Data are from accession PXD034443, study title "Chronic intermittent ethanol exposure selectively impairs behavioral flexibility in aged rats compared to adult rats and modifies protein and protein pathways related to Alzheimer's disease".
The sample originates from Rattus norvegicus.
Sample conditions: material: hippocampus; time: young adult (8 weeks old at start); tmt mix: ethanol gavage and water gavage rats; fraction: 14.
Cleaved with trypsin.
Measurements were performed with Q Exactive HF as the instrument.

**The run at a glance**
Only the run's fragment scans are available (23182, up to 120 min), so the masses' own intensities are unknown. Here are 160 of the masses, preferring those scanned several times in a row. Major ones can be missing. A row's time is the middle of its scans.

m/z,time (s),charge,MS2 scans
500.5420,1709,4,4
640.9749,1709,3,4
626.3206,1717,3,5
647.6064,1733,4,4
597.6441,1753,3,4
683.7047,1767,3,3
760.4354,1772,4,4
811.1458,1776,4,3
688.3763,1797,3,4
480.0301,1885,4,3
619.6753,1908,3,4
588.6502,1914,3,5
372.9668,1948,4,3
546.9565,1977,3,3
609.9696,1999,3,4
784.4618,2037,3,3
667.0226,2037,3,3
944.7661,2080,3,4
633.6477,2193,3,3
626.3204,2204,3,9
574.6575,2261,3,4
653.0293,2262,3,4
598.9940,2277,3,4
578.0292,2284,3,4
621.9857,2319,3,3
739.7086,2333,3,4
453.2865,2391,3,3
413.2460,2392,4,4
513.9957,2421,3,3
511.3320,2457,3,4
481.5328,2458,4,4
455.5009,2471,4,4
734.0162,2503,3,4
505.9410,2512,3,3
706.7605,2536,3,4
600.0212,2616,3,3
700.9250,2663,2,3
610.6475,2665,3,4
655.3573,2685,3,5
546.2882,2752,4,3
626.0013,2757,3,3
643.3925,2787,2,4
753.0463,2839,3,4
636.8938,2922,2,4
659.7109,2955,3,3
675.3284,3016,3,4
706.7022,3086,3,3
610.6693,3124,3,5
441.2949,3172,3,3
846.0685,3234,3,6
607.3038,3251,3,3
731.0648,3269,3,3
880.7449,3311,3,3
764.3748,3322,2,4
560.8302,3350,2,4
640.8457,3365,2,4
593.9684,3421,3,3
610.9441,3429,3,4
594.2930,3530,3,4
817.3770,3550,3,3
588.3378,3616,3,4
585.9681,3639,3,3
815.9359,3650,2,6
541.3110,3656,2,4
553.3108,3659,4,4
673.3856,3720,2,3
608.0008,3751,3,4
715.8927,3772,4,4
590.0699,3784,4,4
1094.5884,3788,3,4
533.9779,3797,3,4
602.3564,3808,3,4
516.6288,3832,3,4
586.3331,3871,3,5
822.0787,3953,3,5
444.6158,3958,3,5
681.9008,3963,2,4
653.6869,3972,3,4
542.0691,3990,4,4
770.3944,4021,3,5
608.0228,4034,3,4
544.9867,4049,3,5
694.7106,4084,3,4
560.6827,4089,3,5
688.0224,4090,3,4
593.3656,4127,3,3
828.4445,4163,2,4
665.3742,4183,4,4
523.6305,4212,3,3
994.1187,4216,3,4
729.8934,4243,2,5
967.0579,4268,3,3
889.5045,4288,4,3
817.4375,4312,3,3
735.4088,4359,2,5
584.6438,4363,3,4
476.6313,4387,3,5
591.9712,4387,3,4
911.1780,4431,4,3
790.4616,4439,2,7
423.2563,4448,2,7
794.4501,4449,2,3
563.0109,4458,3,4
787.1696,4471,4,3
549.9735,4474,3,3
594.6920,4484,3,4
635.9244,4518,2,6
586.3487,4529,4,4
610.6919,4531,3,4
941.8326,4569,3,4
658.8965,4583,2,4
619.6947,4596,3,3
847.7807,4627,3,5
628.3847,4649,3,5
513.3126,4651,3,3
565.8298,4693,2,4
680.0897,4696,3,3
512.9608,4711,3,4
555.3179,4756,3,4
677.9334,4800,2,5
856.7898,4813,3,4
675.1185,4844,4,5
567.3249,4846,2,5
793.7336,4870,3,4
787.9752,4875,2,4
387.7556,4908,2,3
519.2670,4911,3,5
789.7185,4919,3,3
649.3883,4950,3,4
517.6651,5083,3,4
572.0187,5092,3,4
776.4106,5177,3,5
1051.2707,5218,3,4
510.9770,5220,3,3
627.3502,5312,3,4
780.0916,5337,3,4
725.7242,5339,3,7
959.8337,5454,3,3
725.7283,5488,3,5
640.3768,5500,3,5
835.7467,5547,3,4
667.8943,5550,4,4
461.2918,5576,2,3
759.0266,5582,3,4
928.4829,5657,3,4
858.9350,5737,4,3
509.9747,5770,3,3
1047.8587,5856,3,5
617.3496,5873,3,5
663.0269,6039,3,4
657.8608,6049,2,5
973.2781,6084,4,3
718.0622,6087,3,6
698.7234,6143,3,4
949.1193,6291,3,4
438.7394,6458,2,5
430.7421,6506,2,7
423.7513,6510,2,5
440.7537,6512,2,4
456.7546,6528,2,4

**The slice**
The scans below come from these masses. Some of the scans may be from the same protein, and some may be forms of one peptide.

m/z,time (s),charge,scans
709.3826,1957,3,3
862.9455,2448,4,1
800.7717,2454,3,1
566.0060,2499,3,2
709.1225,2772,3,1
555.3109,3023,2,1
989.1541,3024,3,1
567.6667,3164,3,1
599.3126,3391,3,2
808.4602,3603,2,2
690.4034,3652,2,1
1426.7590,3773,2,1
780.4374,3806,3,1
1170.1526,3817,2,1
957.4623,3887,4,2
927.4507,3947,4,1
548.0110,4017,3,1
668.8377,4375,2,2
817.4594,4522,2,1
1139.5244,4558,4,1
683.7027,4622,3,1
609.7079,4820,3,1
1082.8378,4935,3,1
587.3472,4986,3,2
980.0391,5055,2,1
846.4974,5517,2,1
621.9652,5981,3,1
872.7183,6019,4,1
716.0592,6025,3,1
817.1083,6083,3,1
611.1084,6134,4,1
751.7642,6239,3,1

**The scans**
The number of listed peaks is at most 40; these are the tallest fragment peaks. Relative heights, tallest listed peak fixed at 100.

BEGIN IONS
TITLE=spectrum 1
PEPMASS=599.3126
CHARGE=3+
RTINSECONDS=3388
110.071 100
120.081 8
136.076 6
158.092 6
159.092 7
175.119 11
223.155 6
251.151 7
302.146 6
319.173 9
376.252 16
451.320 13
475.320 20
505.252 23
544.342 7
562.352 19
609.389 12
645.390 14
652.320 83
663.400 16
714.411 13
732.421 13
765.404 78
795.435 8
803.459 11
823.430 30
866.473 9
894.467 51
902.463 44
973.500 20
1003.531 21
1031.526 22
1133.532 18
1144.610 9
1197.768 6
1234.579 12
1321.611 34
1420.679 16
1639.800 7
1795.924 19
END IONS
Peak annotations: [(110.071, "imm H"), (652.320, "y5+"), (765.404, "y6+"), (894.467, "b6+"), (902.463, "y7+"), (1321.611, "y11+"), (823.430, "b5+"), (505.252, "y4+"), (1031.526, "b7+"), (1003.531, "a7+"), (973.500, "y8+"), (475.320, "b2+"), (1795.924, "p+"), (562.352, "b3+"), (1133.532, "y9+"), (663.400, "b4+"), (376.252, "b1+"), (1420.679, "y12+"), (645.390, "b4-H2O+"), (1234.579, "y10+"), (175.119, "y1+"), (319.173, "y3+"), (1144.610, "b8+"), (866.473, "a6+"), (795.435, "a5+"), (120.081, "imm F"), (159.092, "imm W"), (251.151, "HL internal"), (544.342, "b3-H2O+"), (302.146, "y3-NH3+"), (158.092, "y1-NH3+"), (223.155, "HL-CO internal")]
Candidates, best first: {"[TMTpro]-AVSTC[Carbamidomethyl]AHLFWSGR": "99%"}

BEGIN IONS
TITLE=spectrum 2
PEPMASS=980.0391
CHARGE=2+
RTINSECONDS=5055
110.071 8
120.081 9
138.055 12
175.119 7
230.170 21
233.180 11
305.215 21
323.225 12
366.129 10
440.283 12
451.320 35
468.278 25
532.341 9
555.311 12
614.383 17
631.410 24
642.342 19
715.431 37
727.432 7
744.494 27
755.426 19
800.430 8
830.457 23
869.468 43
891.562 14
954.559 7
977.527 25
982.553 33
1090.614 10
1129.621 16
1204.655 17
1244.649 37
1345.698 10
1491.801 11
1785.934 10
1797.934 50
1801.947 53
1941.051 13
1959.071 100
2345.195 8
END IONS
Peak annotations: [(1959.071, "p+"), (869.468, "b5+"), (715.431, "y3+"), (1244.649, "b8+"), (451.320, "y1+"), (982.553, "b6+"), (977.527, "y5+"), (468.278, "b1+"), (830.457, "y4+"), (305.215, "cleaved tag"), (642.342, "b3+"), (755.426, "b4+"), (1204.655, "y7+"), (614.383, "y2+"), (1129.621, "b7+"), (555.311, "b2+"), (440.283, "a1+"), (1491.801, "y10+"), (1345.698, "b9+"), (1090.614, "y6+"), (120.081, "imm F"), (727.432, "a4+"), (954.559, "a6+")]
Candidates, best first: {"[TMTpro]-YSSLNLFDTYK[TMTpro]": "99%"}

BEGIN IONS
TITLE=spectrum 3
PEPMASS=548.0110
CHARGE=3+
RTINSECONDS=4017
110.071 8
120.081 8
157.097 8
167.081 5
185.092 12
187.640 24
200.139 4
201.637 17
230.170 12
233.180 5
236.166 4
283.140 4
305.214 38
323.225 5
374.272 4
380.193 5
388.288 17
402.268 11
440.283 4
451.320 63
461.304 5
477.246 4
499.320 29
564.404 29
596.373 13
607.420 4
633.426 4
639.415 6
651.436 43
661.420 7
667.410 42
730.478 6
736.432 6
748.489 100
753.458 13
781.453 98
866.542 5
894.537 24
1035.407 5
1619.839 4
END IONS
Peak annotations: [(748.489, "y4+"), (781.453, "b5+"), (451.320, "y1+"), (651.436, "y3+"), (667.410, "b4+"), (305.214, "cleaved tag"), (564.404, "y2+"), (499.320, "b2+"), (894.537, "b6+"), (596.373, "b3+"), (753.458, "a5+"), (185.092, "PS internal"), (402.268, "b1+"), (157.097, "PS-CO internal"), (639.415, "a4+"), (730.478, "y4-H2O+"), (866.542, "a6+"), (167.081, "PS-H2O internal"), (380.193, "PPAN internal"), (633.426, "y3-H2O+"), (374.272, "a1+"), (283.140, "PAN internal")]
Candidates, best first: {"[TMTpro]-PPPANLPSLK[TMTpro]": "99%"}

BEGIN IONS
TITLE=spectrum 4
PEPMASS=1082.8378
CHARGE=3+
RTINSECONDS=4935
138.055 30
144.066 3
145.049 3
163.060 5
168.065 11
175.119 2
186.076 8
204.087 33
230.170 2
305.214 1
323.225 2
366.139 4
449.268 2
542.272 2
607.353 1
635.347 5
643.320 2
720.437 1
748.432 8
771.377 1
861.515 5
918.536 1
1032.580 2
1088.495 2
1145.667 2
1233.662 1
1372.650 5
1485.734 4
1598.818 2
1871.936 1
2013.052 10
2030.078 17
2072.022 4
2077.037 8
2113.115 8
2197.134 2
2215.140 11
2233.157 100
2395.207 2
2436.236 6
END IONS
Peak annotations: [(2233.157, "Y1+"), (204.087, "ox HexNAc"), (138.055, "ox HexNAc fragment"), (2030.078, "Y0+"), (168.065, "ox HexNAc-2H2O"), (186.076, "ox HexNAc-H2O"), (748.432, "b4+"), (2436.236, "Y2+"), (861.515, "b5+"), (635.347, "b3+"), (366.139, "ox HexHexNAc"), (144.066, "ox HexNAc fragment"), (1032.580, "b7+"), (643.320, "y5+"), (175.119, "y1+"), (542.272, "y4+"), (1145.667, "b8+"), (449.268, "b2+"), (771.377, "y6+"), (720.437, "a4+"), (607.353, "a3+"), (305.214, "cleaved tag"), (918.536, "b6+")]
Candidates, best first: {"[TMTpro]-GSWILGNIN[Glycan:HexNAc2Hex5]QTGYFR": "90%"}

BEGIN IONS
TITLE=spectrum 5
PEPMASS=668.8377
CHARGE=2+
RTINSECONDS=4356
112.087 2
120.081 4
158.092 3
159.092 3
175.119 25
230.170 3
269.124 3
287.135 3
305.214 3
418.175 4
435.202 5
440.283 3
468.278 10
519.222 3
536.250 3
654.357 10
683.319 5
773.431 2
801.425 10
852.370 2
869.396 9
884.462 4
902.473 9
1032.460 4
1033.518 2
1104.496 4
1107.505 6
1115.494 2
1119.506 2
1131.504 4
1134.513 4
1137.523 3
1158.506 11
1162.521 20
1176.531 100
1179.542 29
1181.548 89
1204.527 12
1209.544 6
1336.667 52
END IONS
Peak annotations: [(1336.667, "p+"), (175.119, "y1+"), (468.278, "b1+"), (654.357, "b2+"), (801.425, "b3+"), (902.473, "b4+"), (869.396, "y6+"), (435.202, "y3+"), (683.319, "y5+"), (120.081, "imm F"), (884.462, "b4-H2O+"), (418.175, "y3-NH3+"), (440.283, "a1+"), (287.135, "y2-NH3+"), (158.092, "y1-NH3+"), (159.092, "imm W"), (536.250, "y4+"), (305.214, "cleaved tag"), (519.222, "y4-NH3+"), (852.370, "y6-NH3+"), (112.087, "imm R-NH3"), (1033.518, "b5+"), (773.431, "a3+")]
Candidates, best first: {"[TMTpro]-YWFTMER": "99%"}

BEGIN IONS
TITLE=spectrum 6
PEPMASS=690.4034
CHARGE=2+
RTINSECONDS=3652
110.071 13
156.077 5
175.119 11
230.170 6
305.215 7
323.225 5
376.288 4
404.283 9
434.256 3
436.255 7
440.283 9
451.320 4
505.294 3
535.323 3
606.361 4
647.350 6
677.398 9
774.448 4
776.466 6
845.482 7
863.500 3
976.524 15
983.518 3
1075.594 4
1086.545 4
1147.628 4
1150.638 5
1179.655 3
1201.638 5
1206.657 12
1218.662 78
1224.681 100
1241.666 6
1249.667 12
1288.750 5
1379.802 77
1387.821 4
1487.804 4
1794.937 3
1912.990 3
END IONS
Peak annotations: [(1379.802, "p+"), (976.524, "y9+"), (175.119, "y1+"), (404.283, "b1+"), (677.398, "b4+"), (305.215, "cleaved tag"), (845.482, "y8+"), (776.466, "b5+"), (606.361, "b3+"), (376.288, "a1+"), (774.448, "y7+"), (535.323, "b2+"), (863.500, "b6+")]
Candidates, best first: {"[TMTpro]-VMAAVSTQLR": "99%"}

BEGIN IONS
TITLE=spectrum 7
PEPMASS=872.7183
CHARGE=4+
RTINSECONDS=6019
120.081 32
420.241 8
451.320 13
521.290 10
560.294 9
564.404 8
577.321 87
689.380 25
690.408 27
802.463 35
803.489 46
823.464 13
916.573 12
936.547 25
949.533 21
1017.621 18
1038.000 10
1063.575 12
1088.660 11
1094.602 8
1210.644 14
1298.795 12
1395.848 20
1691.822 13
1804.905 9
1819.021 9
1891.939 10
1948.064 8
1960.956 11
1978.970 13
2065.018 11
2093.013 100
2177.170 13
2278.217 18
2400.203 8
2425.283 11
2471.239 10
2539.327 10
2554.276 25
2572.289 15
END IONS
Peak annotations: [(2093.013, "b16+"), (577.321, "y5+"), (803.489, "y7+"), (802.463, "b5+"), (120.081, "imm F"), (690.408, "y6+"), (2554.276, "b21-H2O+"), (689.380, "b4+"), (949.533, "b6+"), (1395.848, "y13+"), (2278.217, "y21+"), (1017.621, "y9+"), (2572.289, "b21+"), (1210.644, "b8+"), (1691.822, "b12+"), (1978.970, "b15+"), (2177.170, "y20+"), (916.573, "y8+"), (1063.575, "b7+"), (1298.795, "y12+"), (2065.018, "a16+"), (1960.956, "b15-H2O+"), (1088.660, "y10+"), (2425.283, "y22+"), (2539.327, "y23+"), (1891.939, "b14+"), (2471.239, "b20+"), (521.290, "b2+"), (1804.905, "b13+"), (560.294, "y5-NH3+"), (420.241, "b1+"), (2400.203, "b19+"), (1948.064, "y18+")]
Candidates, best first: {"[TMTpro]-DTPALFNFTTQELSSNPPLATILIPPHAR with a sodium ion in place of a proton (+21.982 Da); the site is not settled": "90%"}

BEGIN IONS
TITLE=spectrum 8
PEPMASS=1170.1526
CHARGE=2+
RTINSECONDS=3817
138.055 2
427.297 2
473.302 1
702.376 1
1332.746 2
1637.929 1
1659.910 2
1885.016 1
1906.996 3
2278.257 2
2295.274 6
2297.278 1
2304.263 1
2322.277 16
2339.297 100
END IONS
Peak annotations: [(2339.297, "p+"), (702.376, "b3+"), (1637.929, "y12+")]
Candidates, best first: {"[TMTpro]-VFEGNRPTNSIVFTK[TMTpro] with a sodium ion in place of a proton (+21.982 Da) (unlocalised)": "40%", "other": "60%"}

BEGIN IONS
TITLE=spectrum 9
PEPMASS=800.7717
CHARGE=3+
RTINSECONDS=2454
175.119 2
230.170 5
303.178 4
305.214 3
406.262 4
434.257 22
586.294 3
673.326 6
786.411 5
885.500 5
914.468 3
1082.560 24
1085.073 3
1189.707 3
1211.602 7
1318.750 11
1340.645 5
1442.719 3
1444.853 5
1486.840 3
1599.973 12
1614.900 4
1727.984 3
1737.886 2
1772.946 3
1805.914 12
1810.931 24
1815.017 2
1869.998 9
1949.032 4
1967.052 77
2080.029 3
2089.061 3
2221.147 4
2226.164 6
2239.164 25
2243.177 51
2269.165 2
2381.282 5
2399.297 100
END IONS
Peak annotations: [(1967.052, "y16+"), (1082.560, "y11+"), (434.257, "b1+"), (1318.750, "b6+"), (1869.998, "y15+"), (1211.602, "y12+"), (673.326, "y7+"), (786.411, "y8+"), (885.500, "PPK[TMTpro]EE internal"), (1340.645, "y13+"), (1949.032, "y16-H2O+"), (1614.900, "b9+"), (406.262, "a1+"), (303.178, "y3+"), (1189.707, "b5+"), (586.294, "y6+"), (914.468, "y9+"), (305.214, "cleaved tag"), (1772.946, "y14+"), (1486.840, "b8+"), (1727.984, "b10+"), (175.119, "y1+"), (1815.017, "b11+")]
Candidates, best first: {"[TMTpro]-EPPK[TMTpro]EEPAQLSGPEAGR": "99%"}

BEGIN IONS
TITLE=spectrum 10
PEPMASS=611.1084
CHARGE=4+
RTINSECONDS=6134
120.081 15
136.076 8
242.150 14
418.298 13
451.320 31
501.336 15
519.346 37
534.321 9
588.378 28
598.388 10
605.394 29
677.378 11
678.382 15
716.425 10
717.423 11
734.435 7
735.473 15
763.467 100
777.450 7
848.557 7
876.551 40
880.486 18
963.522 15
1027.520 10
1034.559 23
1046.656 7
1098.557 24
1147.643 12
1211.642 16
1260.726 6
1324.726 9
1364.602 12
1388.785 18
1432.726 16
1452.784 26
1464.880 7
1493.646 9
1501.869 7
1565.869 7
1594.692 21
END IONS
Peak annotations: [(763.467, "b4+"), (876.551, "b5+"), (519.346, "b2+"), (451.320, "y1+"), (588.378, "y2+"), (1452.784, "y10+"), (1098.557, "y6+"), (1034.559, "y6-CH4SO+"), (1388.785, "y10-CH4SO+"), (880.486, "y4+"), (1211.642, "y7+"), (501.336, "b2-H2O+"), (735.473, "a4+"), (963.522, "y5-CH4SO+"), (120.081, "imm F"), (242.150, "LGA internal"), (418.298, "b1+"), (1147.643, "y7-CH4SO+"), (717.423, "y3+"), (1027.520, "y5+"), (598.388, "b3-H2O+"), (1324.726, "y8+"), (136.076, "imm Y"), (1565.869, "y11+"), (1046.656, "b7+"), (848.557, "a5+"), (1501.869, "y11-CH4SO+"), (1260.726, "y8-CH4SO+")]
Candidates, best first: {"[TMTpro]-LTPFILGALIAM[Oxidation]YEHK[TMTpro]": "99%"}

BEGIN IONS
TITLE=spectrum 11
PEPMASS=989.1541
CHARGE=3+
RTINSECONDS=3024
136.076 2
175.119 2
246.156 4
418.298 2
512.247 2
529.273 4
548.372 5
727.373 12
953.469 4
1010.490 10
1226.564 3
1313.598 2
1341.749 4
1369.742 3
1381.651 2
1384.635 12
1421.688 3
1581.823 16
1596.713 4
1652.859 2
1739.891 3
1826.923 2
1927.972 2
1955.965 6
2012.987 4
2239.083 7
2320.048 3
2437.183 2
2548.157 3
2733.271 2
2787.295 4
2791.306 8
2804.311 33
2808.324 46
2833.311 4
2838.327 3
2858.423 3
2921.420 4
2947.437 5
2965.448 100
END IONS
Peak annotations: [(2965.448, "p+"), (1581.823, "b11+"), (727.373, "y7+"), (1384.635, "y14+"), (1010.490, "y10+"), (2239.083, "b18+"), (1955.965, "b15+"), (1596.713, "y16+"), (2012.987, "b16+"), (246.156, "y2+"), (953.469, "y9+"), (1341.749, "a9+"), (529.273, "y5+"), (1369.742, "b9+"), (2548.157, "y24+"), (1739.891, "b13+"), (2320.048, "y22+"), (1226.564, "y12+"), (1652.859, "b12+"), (175.119, "y1+"), (1313.598, "y13+"), (1826.923, "b14+"), (136.076, "imm Y"), (512.247, "y5-NH3+"), (1927.972, "a15+"), (2437.183, "b20+"), (418.298, "b1+")]
Candidates, best first: {"[TMTpro]-IVERPYSGYPDASSEGPEPTPGEAR": "99%"}

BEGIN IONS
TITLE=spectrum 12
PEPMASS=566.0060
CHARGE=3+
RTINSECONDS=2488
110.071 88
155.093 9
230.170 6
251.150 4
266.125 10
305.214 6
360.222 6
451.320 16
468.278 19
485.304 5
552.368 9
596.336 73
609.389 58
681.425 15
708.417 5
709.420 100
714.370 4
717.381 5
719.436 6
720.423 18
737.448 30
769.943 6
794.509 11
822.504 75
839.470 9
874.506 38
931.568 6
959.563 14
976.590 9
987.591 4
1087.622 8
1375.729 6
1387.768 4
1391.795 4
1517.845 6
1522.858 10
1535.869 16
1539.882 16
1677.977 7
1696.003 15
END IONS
Peak annotations: [(709.420, "b3+"), (110.071, "imm H"), (822.504, "b4+"), (596.336, "b2+"), (609.389, "y3+"), (874.506, "y5+"), (737.448, "y4+"), (468.278, "b1+"), (720.423, "y4-NH3+"), (451.320, "y1+"), (681.425, "a3+"), (1696.003, "p+"), (959.563, "b5+"), (794.509, "a4+"), (266.125, "HQ internal"), (552.368, "y2+"), (1087.622, "b6+"), (719.436, "y4-H2O+"), (360.222, "y4-H2O++"), (931.568, "a5+"), (305.214, "cleaved tag"), (987.591, "y6+"), (251.150, "IH internal")]
Candidates, best first: {"[TMTpro]-YQLIHQGTK[TMTpro]": "99%"}

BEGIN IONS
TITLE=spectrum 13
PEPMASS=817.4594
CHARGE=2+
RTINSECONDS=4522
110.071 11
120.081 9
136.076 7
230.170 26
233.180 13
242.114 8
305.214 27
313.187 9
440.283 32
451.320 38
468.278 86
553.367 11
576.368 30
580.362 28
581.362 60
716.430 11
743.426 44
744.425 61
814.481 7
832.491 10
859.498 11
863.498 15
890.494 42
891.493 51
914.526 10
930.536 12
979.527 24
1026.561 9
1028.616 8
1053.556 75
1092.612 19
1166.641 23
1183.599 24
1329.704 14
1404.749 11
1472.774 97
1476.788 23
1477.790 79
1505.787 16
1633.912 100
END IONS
Peak annotations: [(1633.912, "p+"), (468.278, "b1+"), (1053.556, "y5+"), (744.425, "b3+"), (581.362, "b2+"), (891.493, "b4+"), (743.426, "y3+"), (890.494, "y4+"), (451.320, "y1+"), (440.283, "a1+"), (580.362, "y2+"), (305.214, "cleaved tag"), (1183.599, "b6+"), (1166.641, "y6+"), (863.498, "a4+"), (716.430, "a3+"), (553.367, "a2+"), (120.081, "imm F"), (136.076, "imm Y")]
Candidates, best first: {"[TMTpro]-YIYFYEK[TMTpro]": "99%"}

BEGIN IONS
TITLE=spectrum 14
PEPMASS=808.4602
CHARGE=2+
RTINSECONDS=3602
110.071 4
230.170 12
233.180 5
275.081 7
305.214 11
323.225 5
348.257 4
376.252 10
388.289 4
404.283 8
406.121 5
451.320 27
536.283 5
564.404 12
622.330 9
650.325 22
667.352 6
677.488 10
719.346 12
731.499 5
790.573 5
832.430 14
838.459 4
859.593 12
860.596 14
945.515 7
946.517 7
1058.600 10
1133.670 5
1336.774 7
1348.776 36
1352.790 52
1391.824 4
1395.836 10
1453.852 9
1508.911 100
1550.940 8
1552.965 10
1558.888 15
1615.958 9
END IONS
Peak annotations: none made
Candidates, best first: not identified

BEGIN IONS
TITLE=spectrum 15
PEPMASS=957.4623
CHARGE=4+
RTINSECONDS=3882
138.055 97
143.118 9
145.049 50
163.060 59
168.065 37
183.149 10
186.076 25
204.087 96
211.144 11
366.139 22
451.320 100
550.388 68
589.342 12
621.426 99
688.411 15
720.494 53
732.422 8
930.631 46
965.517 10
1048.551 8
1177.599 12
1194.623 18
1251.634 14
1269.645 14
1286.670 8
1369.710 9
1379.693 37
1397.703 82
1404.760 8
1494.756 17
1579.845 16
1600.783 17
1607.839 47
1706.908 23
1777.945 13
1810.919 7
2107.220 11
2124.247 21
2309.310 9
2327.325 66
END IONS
Peak annotations: [(451.320, "y1+"), (621.426, "y3+"), (138.055, "ox HexNAc fragment"), (204.087, "ox HexNAc"), (550.388, "y2+"), (2327.325, "Y1+"), (720.494, "y4+"), (930.631, "y6+"), (168.065, "ox HexNAc-2H2O"), (186.076, "ox HexNAc-H2O"), (366.139, "ox HexHexNAc"), (2124.247, "Y0+"), (1194.623, "b7+"), (688.411, "b3+"), (1177.599, "b7-NH3+"), (589.342, "b2+"), (211.144, "PL internal"), (965.517, "b5+"), (183.149, "PL-CO internal"), (1048.551, "b6-H2O+"), (1404.760, "b9+")]
Candidates, best first: {"[TMTpro]-FHVN[Glycan:HexNAc2Hex8]YTQPLVAVK[TMTpro]": "90%"}

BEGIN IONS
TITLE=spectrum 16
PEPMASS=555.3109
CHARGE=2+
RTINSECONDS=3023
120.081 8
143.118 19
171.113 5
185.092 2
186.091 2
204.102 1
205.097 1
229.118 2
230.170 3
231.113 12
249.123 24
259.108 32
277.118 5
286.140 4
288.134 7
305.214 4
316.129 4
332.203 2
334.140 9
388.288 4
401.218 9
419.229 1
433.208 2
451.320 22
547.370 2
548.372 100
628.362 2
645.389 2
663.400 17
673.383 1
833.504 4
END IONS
Peak annotations: [(548.372, "y2+"), (259.108, "b2-H2O+"), (249.123, "a2+"), (451.320, "y1+"), (143.118, "GI-CO internal"), (663.400, "y3+"), (334.140, "b3+"), (120.081, "imm F"), (171.113, "GI internal"), (277.118, "b2+"), (286.140, "GID internal"), (316.129, "b3-H2O+"), (305.214, "cleaved tag"), (833.504, "y5+"), (645.389, "y3-H2O+"), (229.118, "ID internal"), (433.208, "FGID internal"), (205.097, "FG internal")]
Candidates, best first: {"EFGIDPK[TMTpro]": "99%"}

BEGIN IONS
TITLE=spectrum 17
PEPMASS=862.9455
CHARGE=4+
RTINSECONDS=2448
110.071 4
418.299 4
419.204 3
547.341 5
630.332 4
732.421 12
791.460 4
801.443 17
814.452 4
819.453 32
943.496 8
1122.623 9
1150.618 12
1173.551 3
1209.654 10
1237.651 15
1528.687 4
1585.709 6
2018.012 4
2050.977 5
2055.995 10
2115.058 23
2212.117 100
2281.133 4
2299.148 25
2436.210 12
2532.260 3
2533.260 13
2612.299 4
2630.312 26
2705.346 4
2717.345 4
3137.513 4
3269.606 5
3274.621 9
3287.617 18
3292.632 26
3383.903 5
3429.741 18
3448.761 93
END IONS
Peak annotations: [(2212.117, "y17+"), (3448.761, "p+"), (819.453, "b5+"), (2630.312, "y21+"), (2299.148, "y18+"), (2115.058, "y16+"), (801.443, "b5-H2O+"), (1237.651, "b9+"), (2533.260, "y20+"), (2436.210, "y19+"), (732.421, "b4+"), (1150.618, "b8+"), (1209.654, "a9+"), (3274.621, "b25+"), (1122.623, "a8+"), (943.496, "y8+"), (1585.709, "y14+"), (547.341, "b2+"), (2612.299, "y21-H2O+"), (2018.012, "y15+"), (1528.687, "y13+"), (2281.133, "y18-H2O+"), (791.460, "a5+"), (110.071, "imm H"), (814.452, "y7+"), (630.332, "y5+"), (418.299, "b1+"), (2717.345, "y22+"), (1173.551, "y10+"), (419.204, "SPPH internal")]
Candidates, best first: {"[TMTpro]-LEGQSPPHSPPK[TMTpro]GPEEDDEAIQAQQR": "99%"}

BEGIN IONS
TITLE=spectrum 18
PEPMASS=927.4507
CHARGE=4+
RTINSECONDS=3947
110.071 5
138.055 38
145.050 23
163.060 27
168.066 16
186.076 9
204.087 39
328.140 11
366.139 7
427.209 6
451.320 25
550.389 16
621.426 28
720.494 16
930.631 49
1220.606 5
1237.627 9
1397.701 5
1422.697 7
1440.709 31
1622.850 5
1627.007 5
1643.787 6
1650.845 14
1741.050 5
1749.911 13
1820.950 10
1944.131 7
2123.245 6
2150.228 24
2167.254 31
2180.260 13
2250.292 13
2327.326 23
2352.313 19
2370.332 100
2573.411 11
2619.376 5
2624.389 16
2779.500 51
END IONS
Peak annotations: none made
Candidates, best first: none found

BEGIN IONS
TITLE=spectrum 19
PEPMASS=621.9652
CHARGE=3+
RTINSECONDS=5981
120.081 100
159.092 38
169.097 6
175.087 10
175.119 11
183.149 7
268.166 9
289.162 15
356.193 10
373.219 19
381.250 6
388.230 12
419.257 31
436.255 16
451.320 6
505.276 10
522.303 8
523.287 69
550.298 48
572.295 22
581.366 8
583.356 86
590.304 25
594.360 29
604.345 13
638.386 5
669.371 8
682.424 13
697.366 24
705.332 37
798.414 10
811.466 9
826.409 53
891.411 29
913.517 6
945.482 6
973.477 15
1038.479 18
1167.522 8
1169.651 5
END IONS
Peak annotations: [(120.081, "imm F"), (826.409, "b4+"), (550.298, "b2+"), (159.092, "imm W"), (705.332, "y6+"), (419.257, "b1+"), (891.411, "y7+"), (590.304, "y5+"), (697.366, "b3+"), (1038.479, "y8+"), (973.477, "b5+"), (289.162, "y3+"), (388.230, "y4+"), (175.119, "y1+"), (798.414, "a4+"), (669.371, "a3+"), (522.303, "a2+"), (1167.522, "y9+"), (945.482, "a5+")]
Candidates, best first: {"[TMTpro]-NMFEFWDW[Oxidation]VGGR": "95%"}

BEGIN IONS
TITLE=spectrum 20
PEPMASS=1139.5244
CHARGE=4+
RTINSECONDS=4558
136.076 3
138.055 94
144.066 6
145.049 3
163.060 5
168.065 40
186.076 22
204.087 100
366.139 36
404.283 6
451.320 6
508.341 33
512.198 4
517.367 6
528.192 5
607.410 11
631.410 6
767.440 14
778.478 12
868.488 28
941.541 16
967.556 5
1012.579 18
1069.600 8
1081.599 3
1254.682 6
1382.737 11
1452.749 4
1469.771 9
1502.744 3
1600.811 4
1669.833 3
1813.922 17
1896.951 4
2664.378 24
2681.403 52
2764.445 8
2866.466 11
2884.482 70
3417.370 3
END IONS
Peak annotations: [(204.087, "ox HexNAc"), (138.055, "ox HexNAc fragment"), (2884.482, "Y1+"), (2681.403, "Y0+"), (168.065, "ox HexNAc-2H2O"), (366.139, "ox HexHexNAc"), (508.341, "y2+"), (868.488, "y5+"), (186.076, "ox HexNAc-H2O"), (1012.579, "b6+"), (1813.922, "b14+"), (941.541, "b5+"), (767.440, "y4+"), (778.478, "b4+"), (1382.737, "b10+"), (607.410, "y3+"), (1469.771, "b11+"), (1069.600, "b7+"), (451.320, "y1+"), (631.410, "b3+"), (144.066, "ox HexNAc fragment"), (404.283, "b1+"), (517.367, "b2+"), (1254.682, "b9+"), (528.192, "ox Hex2HexNAc"), (967.556, "y6+"), (1600.811, "b12+"), (1896.951, "b15-H2O+"), (1452.749, "b11-NH3+"), (512.198, "ox HexHexNAcFuc"), (1081.599, "y7+"), (136.076, "imm Y"), (1669.833, "y13+")]
Candidates, best first: {"[TMTpro]-VINFYAGANQSMNVTC[Carbamidomethyl]VGK[TMTpro] with an N-glycan of about 1874 Da, composition not settled": "90%"}

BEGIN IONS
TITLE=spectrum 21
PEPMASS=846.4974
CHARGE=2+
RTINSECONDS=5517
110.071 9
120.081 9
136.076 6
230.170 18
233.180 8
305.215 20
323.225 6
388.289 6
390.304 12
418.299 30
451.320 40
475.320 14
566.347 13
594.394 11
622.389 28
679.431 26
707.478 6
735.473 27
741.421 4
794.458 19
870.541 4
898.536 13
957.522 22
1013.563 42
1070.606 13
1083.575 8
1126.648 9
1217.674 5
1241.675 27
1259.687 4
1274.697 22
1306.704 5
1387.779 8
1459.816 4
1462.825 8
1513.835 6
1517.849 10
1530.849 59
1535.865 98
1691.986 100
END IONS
Peak annotations: [(1691.986, "p+"), (1013.563, "b6+"), (451.320, "y1+"), (418.299, "b1+"), (622.389, "b3+"), (735.473, "b4+"), (1241.675, "b8+"), (679.431, "y3+"), (1274.697, "y8+"), (957.522, "y5+"), (305.215, "cleaved tag"), (794.458, "y4+"), (475.320, "b2+"), (1070.606, "y6+"), (898.536, "b5+"), (566.347, "y2+"), (390.304, "a1+"), (594.394, "a3+"), (1126.648, "b7+"), (120.081, "imm F"), (707.478, "a4+"), (136.076, "imm Y"), (1217.674, "y7+"), (870.541, "a5+")]
Candidates, best first: {"[TMTpro]-LGFLYDLDK[TMTpro]": "99%"}

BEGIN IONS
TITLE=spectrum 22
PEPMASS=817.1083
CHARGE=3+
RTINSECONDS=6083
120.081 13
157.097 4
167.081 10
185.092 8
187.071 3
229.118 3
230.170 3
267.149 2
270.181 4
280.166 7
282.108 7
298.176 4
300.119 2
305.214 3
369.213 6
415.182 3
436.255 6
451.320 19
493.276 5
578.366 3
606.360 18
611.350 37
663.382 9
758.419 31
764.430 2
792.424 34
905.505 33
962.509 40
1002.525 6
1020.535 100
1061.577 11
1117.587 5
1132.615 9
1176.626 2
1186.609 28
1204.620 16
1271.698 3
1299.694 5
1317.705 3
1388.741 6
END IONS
Peak annotations: [(1020.535, "b7+"), (962.509, "y5+"), (611.350, "y2+"), (792.424, "b5+"), (905.505, "b6+"), (758.419, "y3+"), (1186.609, "b9-H2O+"), (451.320, "y1+"), (606.360, "b3+"), (1204.620, "b9+"), (120.081, "imm F"), (1061.577, "y6+"), (167.081, "PS-H2O internal"), (1132.615, "y7+"), (663.382, "b4+"), (185.092, "PS internal"), (282.108, "DPS-H2O internal"), (280.166, "PSI-H2O internal"), (1388.741, "b11+"), (436.255, "b1+"), (369.213, "PSIA internal"), (1002.525, "b7-H2O+"), (1299.694, "b10-H2O+"), (1117.587, "b8+"), (493.276, "b2+"), (157.097, "VG internal"), (298.176, "PSI internal"), (305.214, "cleaved tag"), (1317.705, "b10+"), (415.182, "GELD internal"), (187.071, "GE internal"), (229.118, "LD internal"), (578.366, "a3+"), (1176.626, "a9+"), (300.119, "DPS internal"), (764.430, "a5+")]
Candidates, best first: {"[TMTpro]-MGIGELDPSIAVGFFC[Carbamidomethyl]K[TMTpro]": "99%"}

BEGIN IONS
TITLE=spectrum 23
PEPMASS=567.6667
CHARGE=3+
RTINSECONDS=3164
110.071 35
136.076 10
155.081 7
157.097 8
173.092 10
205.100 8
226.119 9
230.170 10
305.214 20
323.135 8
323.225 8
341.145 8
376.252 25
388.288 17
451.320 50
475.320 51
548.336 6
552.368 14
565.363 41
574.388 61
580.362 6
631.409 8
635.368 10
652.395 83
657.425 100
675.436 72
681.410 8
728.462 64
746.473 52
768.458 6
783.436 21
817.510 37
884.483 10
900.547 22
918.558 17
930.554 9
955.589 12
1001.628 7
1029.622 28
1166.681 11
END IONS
Peak annotations: [(657.425, "b4-H2O+"), (652.395, "y3+"), (675.436, "b4+"), (728.462, "b5-H2O+"), (574.388, "b3+"), (746.473, "b5+"), (475.320, "b2+"), (451.320, "y1+"), (565.363, "y2+"), (817.510, "b6+"), (376.252, "b1+"), (900.547, "b7-H2O+"), (783.436, "y4+"), (305.214, "cleaved tag"), (918.558, "b7+"), (884.483, "y5+"), (635.368, "y3-NH3+"), (173.092, "TA internal"), (155.081, "TA-H2O internal"), (548.336, "y2-NH3+")]
Candidates, best first: {"[TMTpro]-AVVTAATMSNK[TMTpro]": "99%"}

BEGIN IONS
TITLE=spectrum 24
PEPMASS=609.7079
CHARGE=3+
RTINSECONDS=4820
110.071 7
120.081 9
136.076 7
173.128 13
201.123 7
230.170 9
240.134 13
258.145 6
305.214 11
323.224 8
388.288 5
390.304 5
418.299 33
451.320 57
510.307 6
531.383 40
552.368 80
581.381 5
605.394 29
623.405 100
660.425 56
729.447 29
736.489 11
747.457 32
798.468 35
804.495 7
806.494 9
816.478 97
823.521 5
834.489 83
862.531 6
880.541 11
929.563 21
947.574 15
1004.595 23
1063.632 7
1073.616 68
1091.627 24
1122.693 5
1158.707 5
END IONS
Peak annotations: [(623.405, "y3+"), (816.478, "b5-H2O+"), (834.489, "b5+"), (552.368, "y2+"), (1073.616, "b8-H2O+"), (451.320, "y1+"), (660.425, "b3+"), (531.383, "b2+"), (418.299, "b1+"), (747.457, "b4+"), (729.447, "b4-H2O+"), (605.394, "y3-H2O+"), (1091.627, "b8+"), (1004.595, "b7+"), (929.563, "b6-H2O+"), (947.574, "b6+"), (173.128, "SL-CO internal"), (240.134, "SLG-H2O internal"), (880.541, "y6+"), (305.214, "cleaved tag"), (736.489, "y4+"), (806.494, "y5-NH3+"), (201.123, "SL internal"), (1063.632, "y8-NH3+"), (258.145, "SLG internal"), (862.531, "y6-H2O+"), (390.304, "a1+"), (823.521, "y5+")]
Candidates, best first: {"[TMTpro]-LIESSLGSIATK[TMTpro]": "99%"}

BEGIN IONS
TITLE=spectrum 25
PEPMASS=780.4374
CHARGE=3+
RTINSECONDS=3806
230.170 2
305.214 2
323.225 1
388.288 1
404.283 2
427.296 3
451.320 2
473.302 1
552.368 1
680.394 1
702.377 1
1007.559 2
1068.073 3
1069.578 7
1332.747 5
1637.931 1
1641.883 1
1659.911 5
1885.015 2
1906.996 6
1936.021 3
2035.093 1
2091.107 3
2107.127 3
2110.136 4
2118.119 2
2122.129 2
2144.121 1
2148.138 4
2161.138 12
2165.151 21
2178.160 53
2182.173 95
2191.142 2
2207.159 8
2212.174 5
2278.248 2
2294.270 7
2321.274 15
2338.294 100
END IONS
Peak annotations: none made
Candidates, best first: unidentified

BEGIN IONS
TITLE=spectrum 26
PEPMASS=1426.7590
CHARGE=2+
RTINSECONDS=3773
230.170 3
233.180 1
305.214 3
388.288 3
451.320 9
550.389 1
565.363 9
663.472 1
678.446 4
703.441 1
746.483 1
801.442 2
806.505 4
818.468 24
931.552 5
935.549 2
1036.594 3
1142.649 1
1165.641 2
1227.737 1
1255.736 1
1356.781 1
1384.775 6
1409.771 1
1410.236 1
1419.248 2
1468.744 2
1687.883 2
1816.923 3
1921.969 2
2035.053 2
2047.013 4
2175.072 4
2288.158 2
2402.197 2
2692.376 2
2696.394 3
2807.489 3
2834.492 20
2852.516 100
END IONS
Peak annotations: [(2852.516, "p+"), (818.468, "b4+"), (451.320, "y1+"), (565.363, "y2+"), (1384.775, "b9+"), (931.552, "b5+"), (678.446, "y3+"), (806.505, "y4+"), (2047.013, "b15+"), (2175.072, "b16+"), (305.214, "cleaved tag"), (1816.923, "b13+"), (1036.594, "y6+"), (1468.744, "y10+"), (2035.053, "y15+"), (801.442, "b4-NH3+"), (1687.883, "b12+"), (2402.197, "b18+"), (1921.969, "y14+"), (2288.158, "b17+"), (1165.641, "y7+"), (935.549, "y5+"), (1142.649, "b7+"), (1255.736, "b8+"), (1356.781, "a9+"), (1227.737, "a8+"), (703.441, "b3+")]
Candidates, best first: {"[TMTpro]-IREDLPNLESSEETEQINK[TMTpro]": "99%"}

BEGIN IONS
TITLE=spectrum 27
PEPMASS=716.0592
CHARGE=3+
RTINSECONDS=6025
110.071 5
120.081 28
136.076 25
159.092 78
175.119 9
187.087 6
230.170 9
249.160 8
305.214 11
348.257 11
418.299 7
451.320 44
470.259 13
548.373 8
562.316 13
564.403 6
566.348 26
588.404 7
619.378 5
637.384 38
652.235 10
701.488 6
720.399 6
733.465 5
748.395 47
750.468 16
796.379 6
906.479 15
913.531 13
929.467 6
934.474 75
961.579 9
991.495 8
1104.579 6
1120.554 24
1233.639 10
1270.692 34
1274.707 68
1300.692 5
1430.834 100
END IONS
Peak annotations: [(159.092, "imm W"), (934.474, "b4+"), (748.395, "b3+"), (451.320, "y1+"), (637.384, "y3+"), (566.348, "y2+"), (136.076, "imm Y"), (1120.554, "b5+"), (750.468, "y4+"), (906.479, "a4+"), (562.316, "b2+"), (913.531, "y5+"), (305.214, "cleaved tag"), (1233.639, "b6+"), (720.399, "a3+"), (619.378, "y3-H2O+")]
Candidates, best first: {"[TMTpro]-QEWWWLYIADK[TMTpro]": "99%"}

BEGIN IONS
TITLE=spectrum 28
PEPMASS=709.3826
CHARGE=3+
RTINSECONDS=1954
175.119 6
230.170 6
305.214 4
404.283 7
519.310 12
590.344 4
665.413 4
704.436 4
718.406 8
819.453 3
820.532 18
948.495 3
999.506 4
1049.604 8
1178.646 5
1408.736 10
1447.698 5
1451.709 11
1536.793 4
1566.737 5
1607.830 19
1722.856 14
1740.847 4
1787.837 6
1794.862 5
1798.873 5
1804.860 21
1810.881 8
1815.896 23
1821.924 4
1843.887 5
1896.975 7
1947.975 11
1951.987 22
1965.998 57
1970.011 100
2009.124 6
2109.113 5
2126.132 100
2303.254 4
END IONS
Peak annotations: [(2126.132, "p+"), (1607.830, "y11+"), (820.532, "y4+"), (1722.856, "y12+"), (519.310, "b2+"), (1408.736, "y9+"), (1049.604, "y6+"), (718.406, "b4+"), (404.283, "b1+"), (175.119, "y1+"), (1178.646, "y7+"), (305.214, "cleaved tag"), (590.344, "b3+"), (1536.793, "y10+"), (704.436, "y3-NH3+"), (819.453, "b5+"), (948.495, "b6+")]
Candidates, best first: {"[TMTpro]-VDAQTEENDVNK[TMTpro]R": "99%"}

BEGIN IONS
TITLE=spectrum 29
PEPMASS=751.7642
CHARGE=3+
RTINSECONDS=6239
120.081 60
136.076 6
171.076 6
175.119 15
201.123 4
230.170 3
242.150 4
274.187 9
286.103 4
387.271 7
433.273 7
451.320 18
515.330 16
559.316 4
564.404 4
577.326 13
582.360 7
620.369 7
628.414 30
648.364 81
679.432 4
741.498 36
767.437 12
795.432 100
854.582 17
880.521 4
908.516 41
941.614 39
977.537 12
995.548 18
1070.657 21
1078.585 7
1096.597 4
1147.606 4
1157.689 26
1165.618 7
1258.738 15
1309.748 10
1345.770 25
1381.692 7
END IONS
Peak annotations: [(795.432, "b5+"), (648.364, "b4+"), (120.081, "imm F"), (908.516, "b6+"), (941.614, "y8+"), (741.498, "y6+"), (628.414, "y5+"), (1157.689, "y10+"), (1345.770, "y12+"), (1070.657, "y9+"), (995.548, "b7+"), (854.582, "y7+"), (515.330, "y4+"), (175.119, "y1+"), (1258.738, "y11+"), (577.326, "b3+"), (767.437, "a5+"), (977.537, "b7-H2O+"), (274.187, "y2+"), (433.273, "b1+"), (1078.585, "b8-H2O+"), (387.271, "y3+"), (1165.618, "b9-H2O+"), (1381.692, "b11-H2O+"), (620.369, "a4+"), (559.316, "b3-H2O+"), (880.521, "a6+"), (1096.597, "b8+"), (242.150, "LQ internal"), (201.123, "LS internal")]
Candidates, best first: {"[TMTpro]-QSGAFLSTSESLILQLVR": "99%"}

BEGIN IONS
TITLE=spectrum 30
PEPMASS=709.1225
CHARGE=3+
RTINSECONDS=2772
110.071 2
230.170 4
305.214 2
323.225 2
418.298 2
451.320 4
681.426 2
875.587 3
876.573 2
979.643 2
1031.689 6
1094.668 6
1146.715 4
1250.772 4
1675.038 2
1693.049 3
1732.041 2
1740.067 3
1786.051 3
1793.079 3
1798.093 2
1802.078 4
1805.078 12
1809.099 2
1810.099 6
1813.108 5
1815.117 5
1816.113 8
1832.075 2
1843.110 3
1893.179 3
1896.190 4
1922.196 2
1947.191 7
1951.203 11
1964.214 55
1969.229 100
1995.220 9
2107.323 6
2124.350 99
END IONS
Peak annotations: [(1031.689, "y6+"), (1094.668, "b4+"), (1146.715, "y7+"), (451.320, "y1+"), (1250.772, "b5+"), (875.587, "y5+"), (305.214, "cleaved tag"), (1675.038, "b9+"), (979.643, "b3+"), (418.298, "b1+")]
Candidates, best first: {"[TMTpro]-IK[TMTpro]EDRPITIK[TMTpro]": "90%"}

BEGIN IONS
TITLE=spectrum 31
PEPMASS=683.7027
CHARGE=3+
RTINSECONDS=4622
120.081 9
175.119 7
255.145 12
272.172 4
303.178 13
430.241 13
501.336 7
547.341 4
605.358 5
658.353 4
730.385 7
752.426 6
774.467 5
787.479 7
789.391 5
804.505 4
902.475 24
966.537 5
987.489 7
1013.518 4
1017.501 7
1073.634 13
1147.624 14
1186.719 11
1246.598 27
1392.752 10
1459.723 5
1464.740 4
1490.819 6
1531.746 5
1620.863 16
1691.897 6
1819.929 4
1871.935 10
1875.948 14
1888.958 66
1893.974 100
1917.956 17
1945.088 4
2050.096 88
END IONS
Peak annotations: [(902.475, "y8+"), (1147.624, "b7+"), (430.241, "y4+"), (255.145, "y2-NH3+"), (120.081, "imm F"), (175.119, "y1+"), (787.479, "b4-NH3+"), (501.336, "b2+"), (1017.501, "y9+"), (1490.819, "b10+"), (789.391, "y7+"), (1531.746, "y13-NH3+"), (804.505, "b4+"), (272.172, "y2+"), (658.353, "y6+")]
Candidates, best first: {"[TMTpro]-PVFRPMDLMVEASPR": "99%"}

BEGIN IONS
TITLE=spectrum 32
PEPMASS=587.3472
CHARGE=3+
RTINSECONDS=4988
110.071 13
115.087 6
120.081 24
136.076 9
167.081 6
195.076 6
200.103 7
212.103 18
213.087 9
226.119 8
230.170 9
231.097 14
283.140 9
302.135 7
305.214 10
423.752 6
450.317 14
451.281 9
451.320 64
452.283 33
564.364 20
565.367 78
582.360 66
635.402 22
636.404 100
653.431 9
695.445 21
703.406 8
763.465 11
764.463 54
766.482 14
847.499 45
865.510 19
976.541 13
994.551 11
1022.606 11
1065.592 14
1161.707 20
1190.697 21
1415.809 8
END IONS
Peak annotations: [(636.404, "b3+"), (565.367, "b2+"), (582.360, "y2+"), (451.320, "y1+"), (764.463, "b4+"), (847.499, "b5-H2O+"), (452.283, "b1+"), (120.081, "imm F"), (695.445, "y3+"), (865.510, "b5+"), (1065.592, "b7+"), (231.097, "TE internal"), (766.482, "y4+"), (976.541, "b6-H2O+"), (994.551, "b6+"), (305.214, "cleaved tag"), (213.087, "TE-H2O internal"), (200.103, "AQ internal"), (302.135, "TEA internal")]
Candidates, best first: {"[TMTpro]-FLAQTEALMK[TMTpro]": "99%"}

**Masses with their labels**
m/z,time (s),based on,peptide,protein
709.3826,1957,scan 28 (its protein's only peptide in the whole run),[TMTpro]-VDAQTEENDVNK[TMTpro]R,Mical2 (rests on one peptide)
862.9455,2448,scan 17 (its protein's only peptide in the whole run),[TMTpro]-LEGQSPPHSPPK[TMTpro]GPEEDDEAIQAQQR,Ecsit (rests on one peptide)
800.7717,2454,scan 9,[TMTpro]-EPPK[TMTpro]EEPAQLSGPEAGR,Prrc2a
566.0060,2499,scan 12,[TMTpro]-YQLIHQGTK[TMTpro],Gpi
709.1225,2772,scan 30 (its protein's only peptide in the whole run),[TMTpro]-IK[TMTpro]EDRPITIK[TMTpro],Vps28 (rests on one peptide)
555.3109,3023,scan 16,EFGIDPK[TMTpro],Gpi
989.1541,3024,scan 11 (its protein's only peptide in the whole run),[TMTpro]-IVERPYSGYPDASSEGPEPTPGEAR,Cavin1 (rests on one peptide)
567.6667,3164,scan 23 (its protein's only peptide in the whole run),[TMTpro]-AVVTAATMSNK[TMTpro],Grm4 (rests on one peptide)
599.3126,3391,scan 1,[TMTpro]-AVSTC[Carbamidomethyl]AHLFWSGR,Vps35
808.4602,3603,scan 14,unlabelled,-
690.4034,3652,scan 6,[TMTpro]-VMAAVSTQLR,Ripor1
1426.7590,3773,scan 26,[TMTpro]-IREDLPNLESSEETEQINK[TMTpro],Vps35
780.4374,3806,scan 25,unlabelled,-
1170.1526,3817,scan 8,[TMTpro]-VFEGNRPTNSIVFTK[TMTpro] + a sodium ion in place of a proton (+21.982 Da) (site open) (only a guess),"Gpi, if the peptide is right"
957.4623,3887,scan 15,[TMTpro]-FHVN[Glycan:HexNAc2Hex8]YTQPLVAVK[TMTpro],Atp1b2
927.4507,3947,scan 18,unlabelled,-
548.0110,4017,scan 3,[TMTpro]-PPPANLPSLK[TMTpro],Prrc2a
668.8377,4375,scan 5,[TMTpro]-YWFTMER,Atp6ap1
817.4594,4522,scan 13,[TMTpro]-YIYFYEK[TMTpro],Vps35
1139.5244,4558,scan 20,"[TMTpro]-VINFYAGANQSMNVTC[Carbamidomethyl]VGK[TMTpro], glycosylated (about 1874 Da of glycan, composition uncertain)",Atp1b2
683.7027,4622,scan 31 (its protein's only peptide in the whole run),[TMTpro]-PVFRPMDLMVEASPR,Ppp2r2a (rests on one peptide)
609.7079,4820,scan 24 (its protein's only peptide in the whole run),[TMTpro]-LIESSLGSIATK[TMTpro],Pik3c2a (rests on one peptide)
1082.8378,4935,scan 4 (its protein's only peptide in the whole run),[TMTpro]-GSWILGNIN[Glycan:HexNAc2Hex5]QTGYFR,Trhde (rests on one peptide)
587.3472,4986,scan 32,[TMTpro]-FLAQTEALMK[TMTpro],Gpi
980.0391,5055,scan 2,[TMTpro]-YSSLNLFDTYK[TMTpro],Prrc2a
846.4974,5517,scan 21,[TMTpro]-LGFLYDLDK[TMTpro],Ripor1
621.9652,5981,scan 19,[TMTpro]-NMFEFWDW[Oxidation]VGGR,Gpi
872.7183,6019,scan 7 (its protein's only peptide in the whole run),"[TMTpro]-DTPALFNFTTQELSSNPPLATILIPPHAR plus a sodium ion in place of a proton (+21.982 Da), site not determined",Gsk3b (rests on one peptide)
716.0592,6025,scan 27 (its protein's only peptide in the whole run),[TMTpro]-QEWWWLYIADK[TMTpro],Sec63 (rests on one peptide)
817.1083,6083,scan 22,[TMTpro]-MGIGELDPSIAVGFFC[Carbamidomethyl]K[TMTpro],Atg4b
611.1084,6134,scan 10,[TMTpro]-LTPFILGALIAM[Oxidation]YEHK[TMTpro],Gpi
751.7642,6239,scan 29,[TMTpro]-QSGAFLSTSESLILQLVR,Isoc2a

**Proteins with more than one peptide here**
- Scans 1, 13 and 26: 3 peptides of Vacuolar protein sorting-associated protein 35 (Vps35, A0A8I6AI89). These scans cover residues 669-681, 727-733 and 750-768 of its 796 residues.
- Scans 2, 3 and 9: 3 peptides of Protein PRRC2A (Prrc2a, Q6MG48). These scans cover residues 17-27, 57-66 and 888-904 of its 2161 residues.
- Scans 6 and 21: 2 peptides of Rho family-interacting cell polarization regulator 1 (Ripor1, Q4FZU8). These scans cover residues 112-120 and 1107-1116 of its 1217 residues.
- Scans 10, 12, 16, 19 and 32: 5 peptides of Glucose-6-phosphate isomerase (Gpi, Q6P6V0). These scans cover residues 255-273, 392-400, 429-438 and 482-497 of its 558 residues. Scan 8 may belong here too.
- Scans 15 and 20: 2 peptides of Sodium/potassium-transporting ATPase subunit beta-2 (Atp1b2, P13638). These scans cover residues 185-203 and 235-247 of its 290 residues.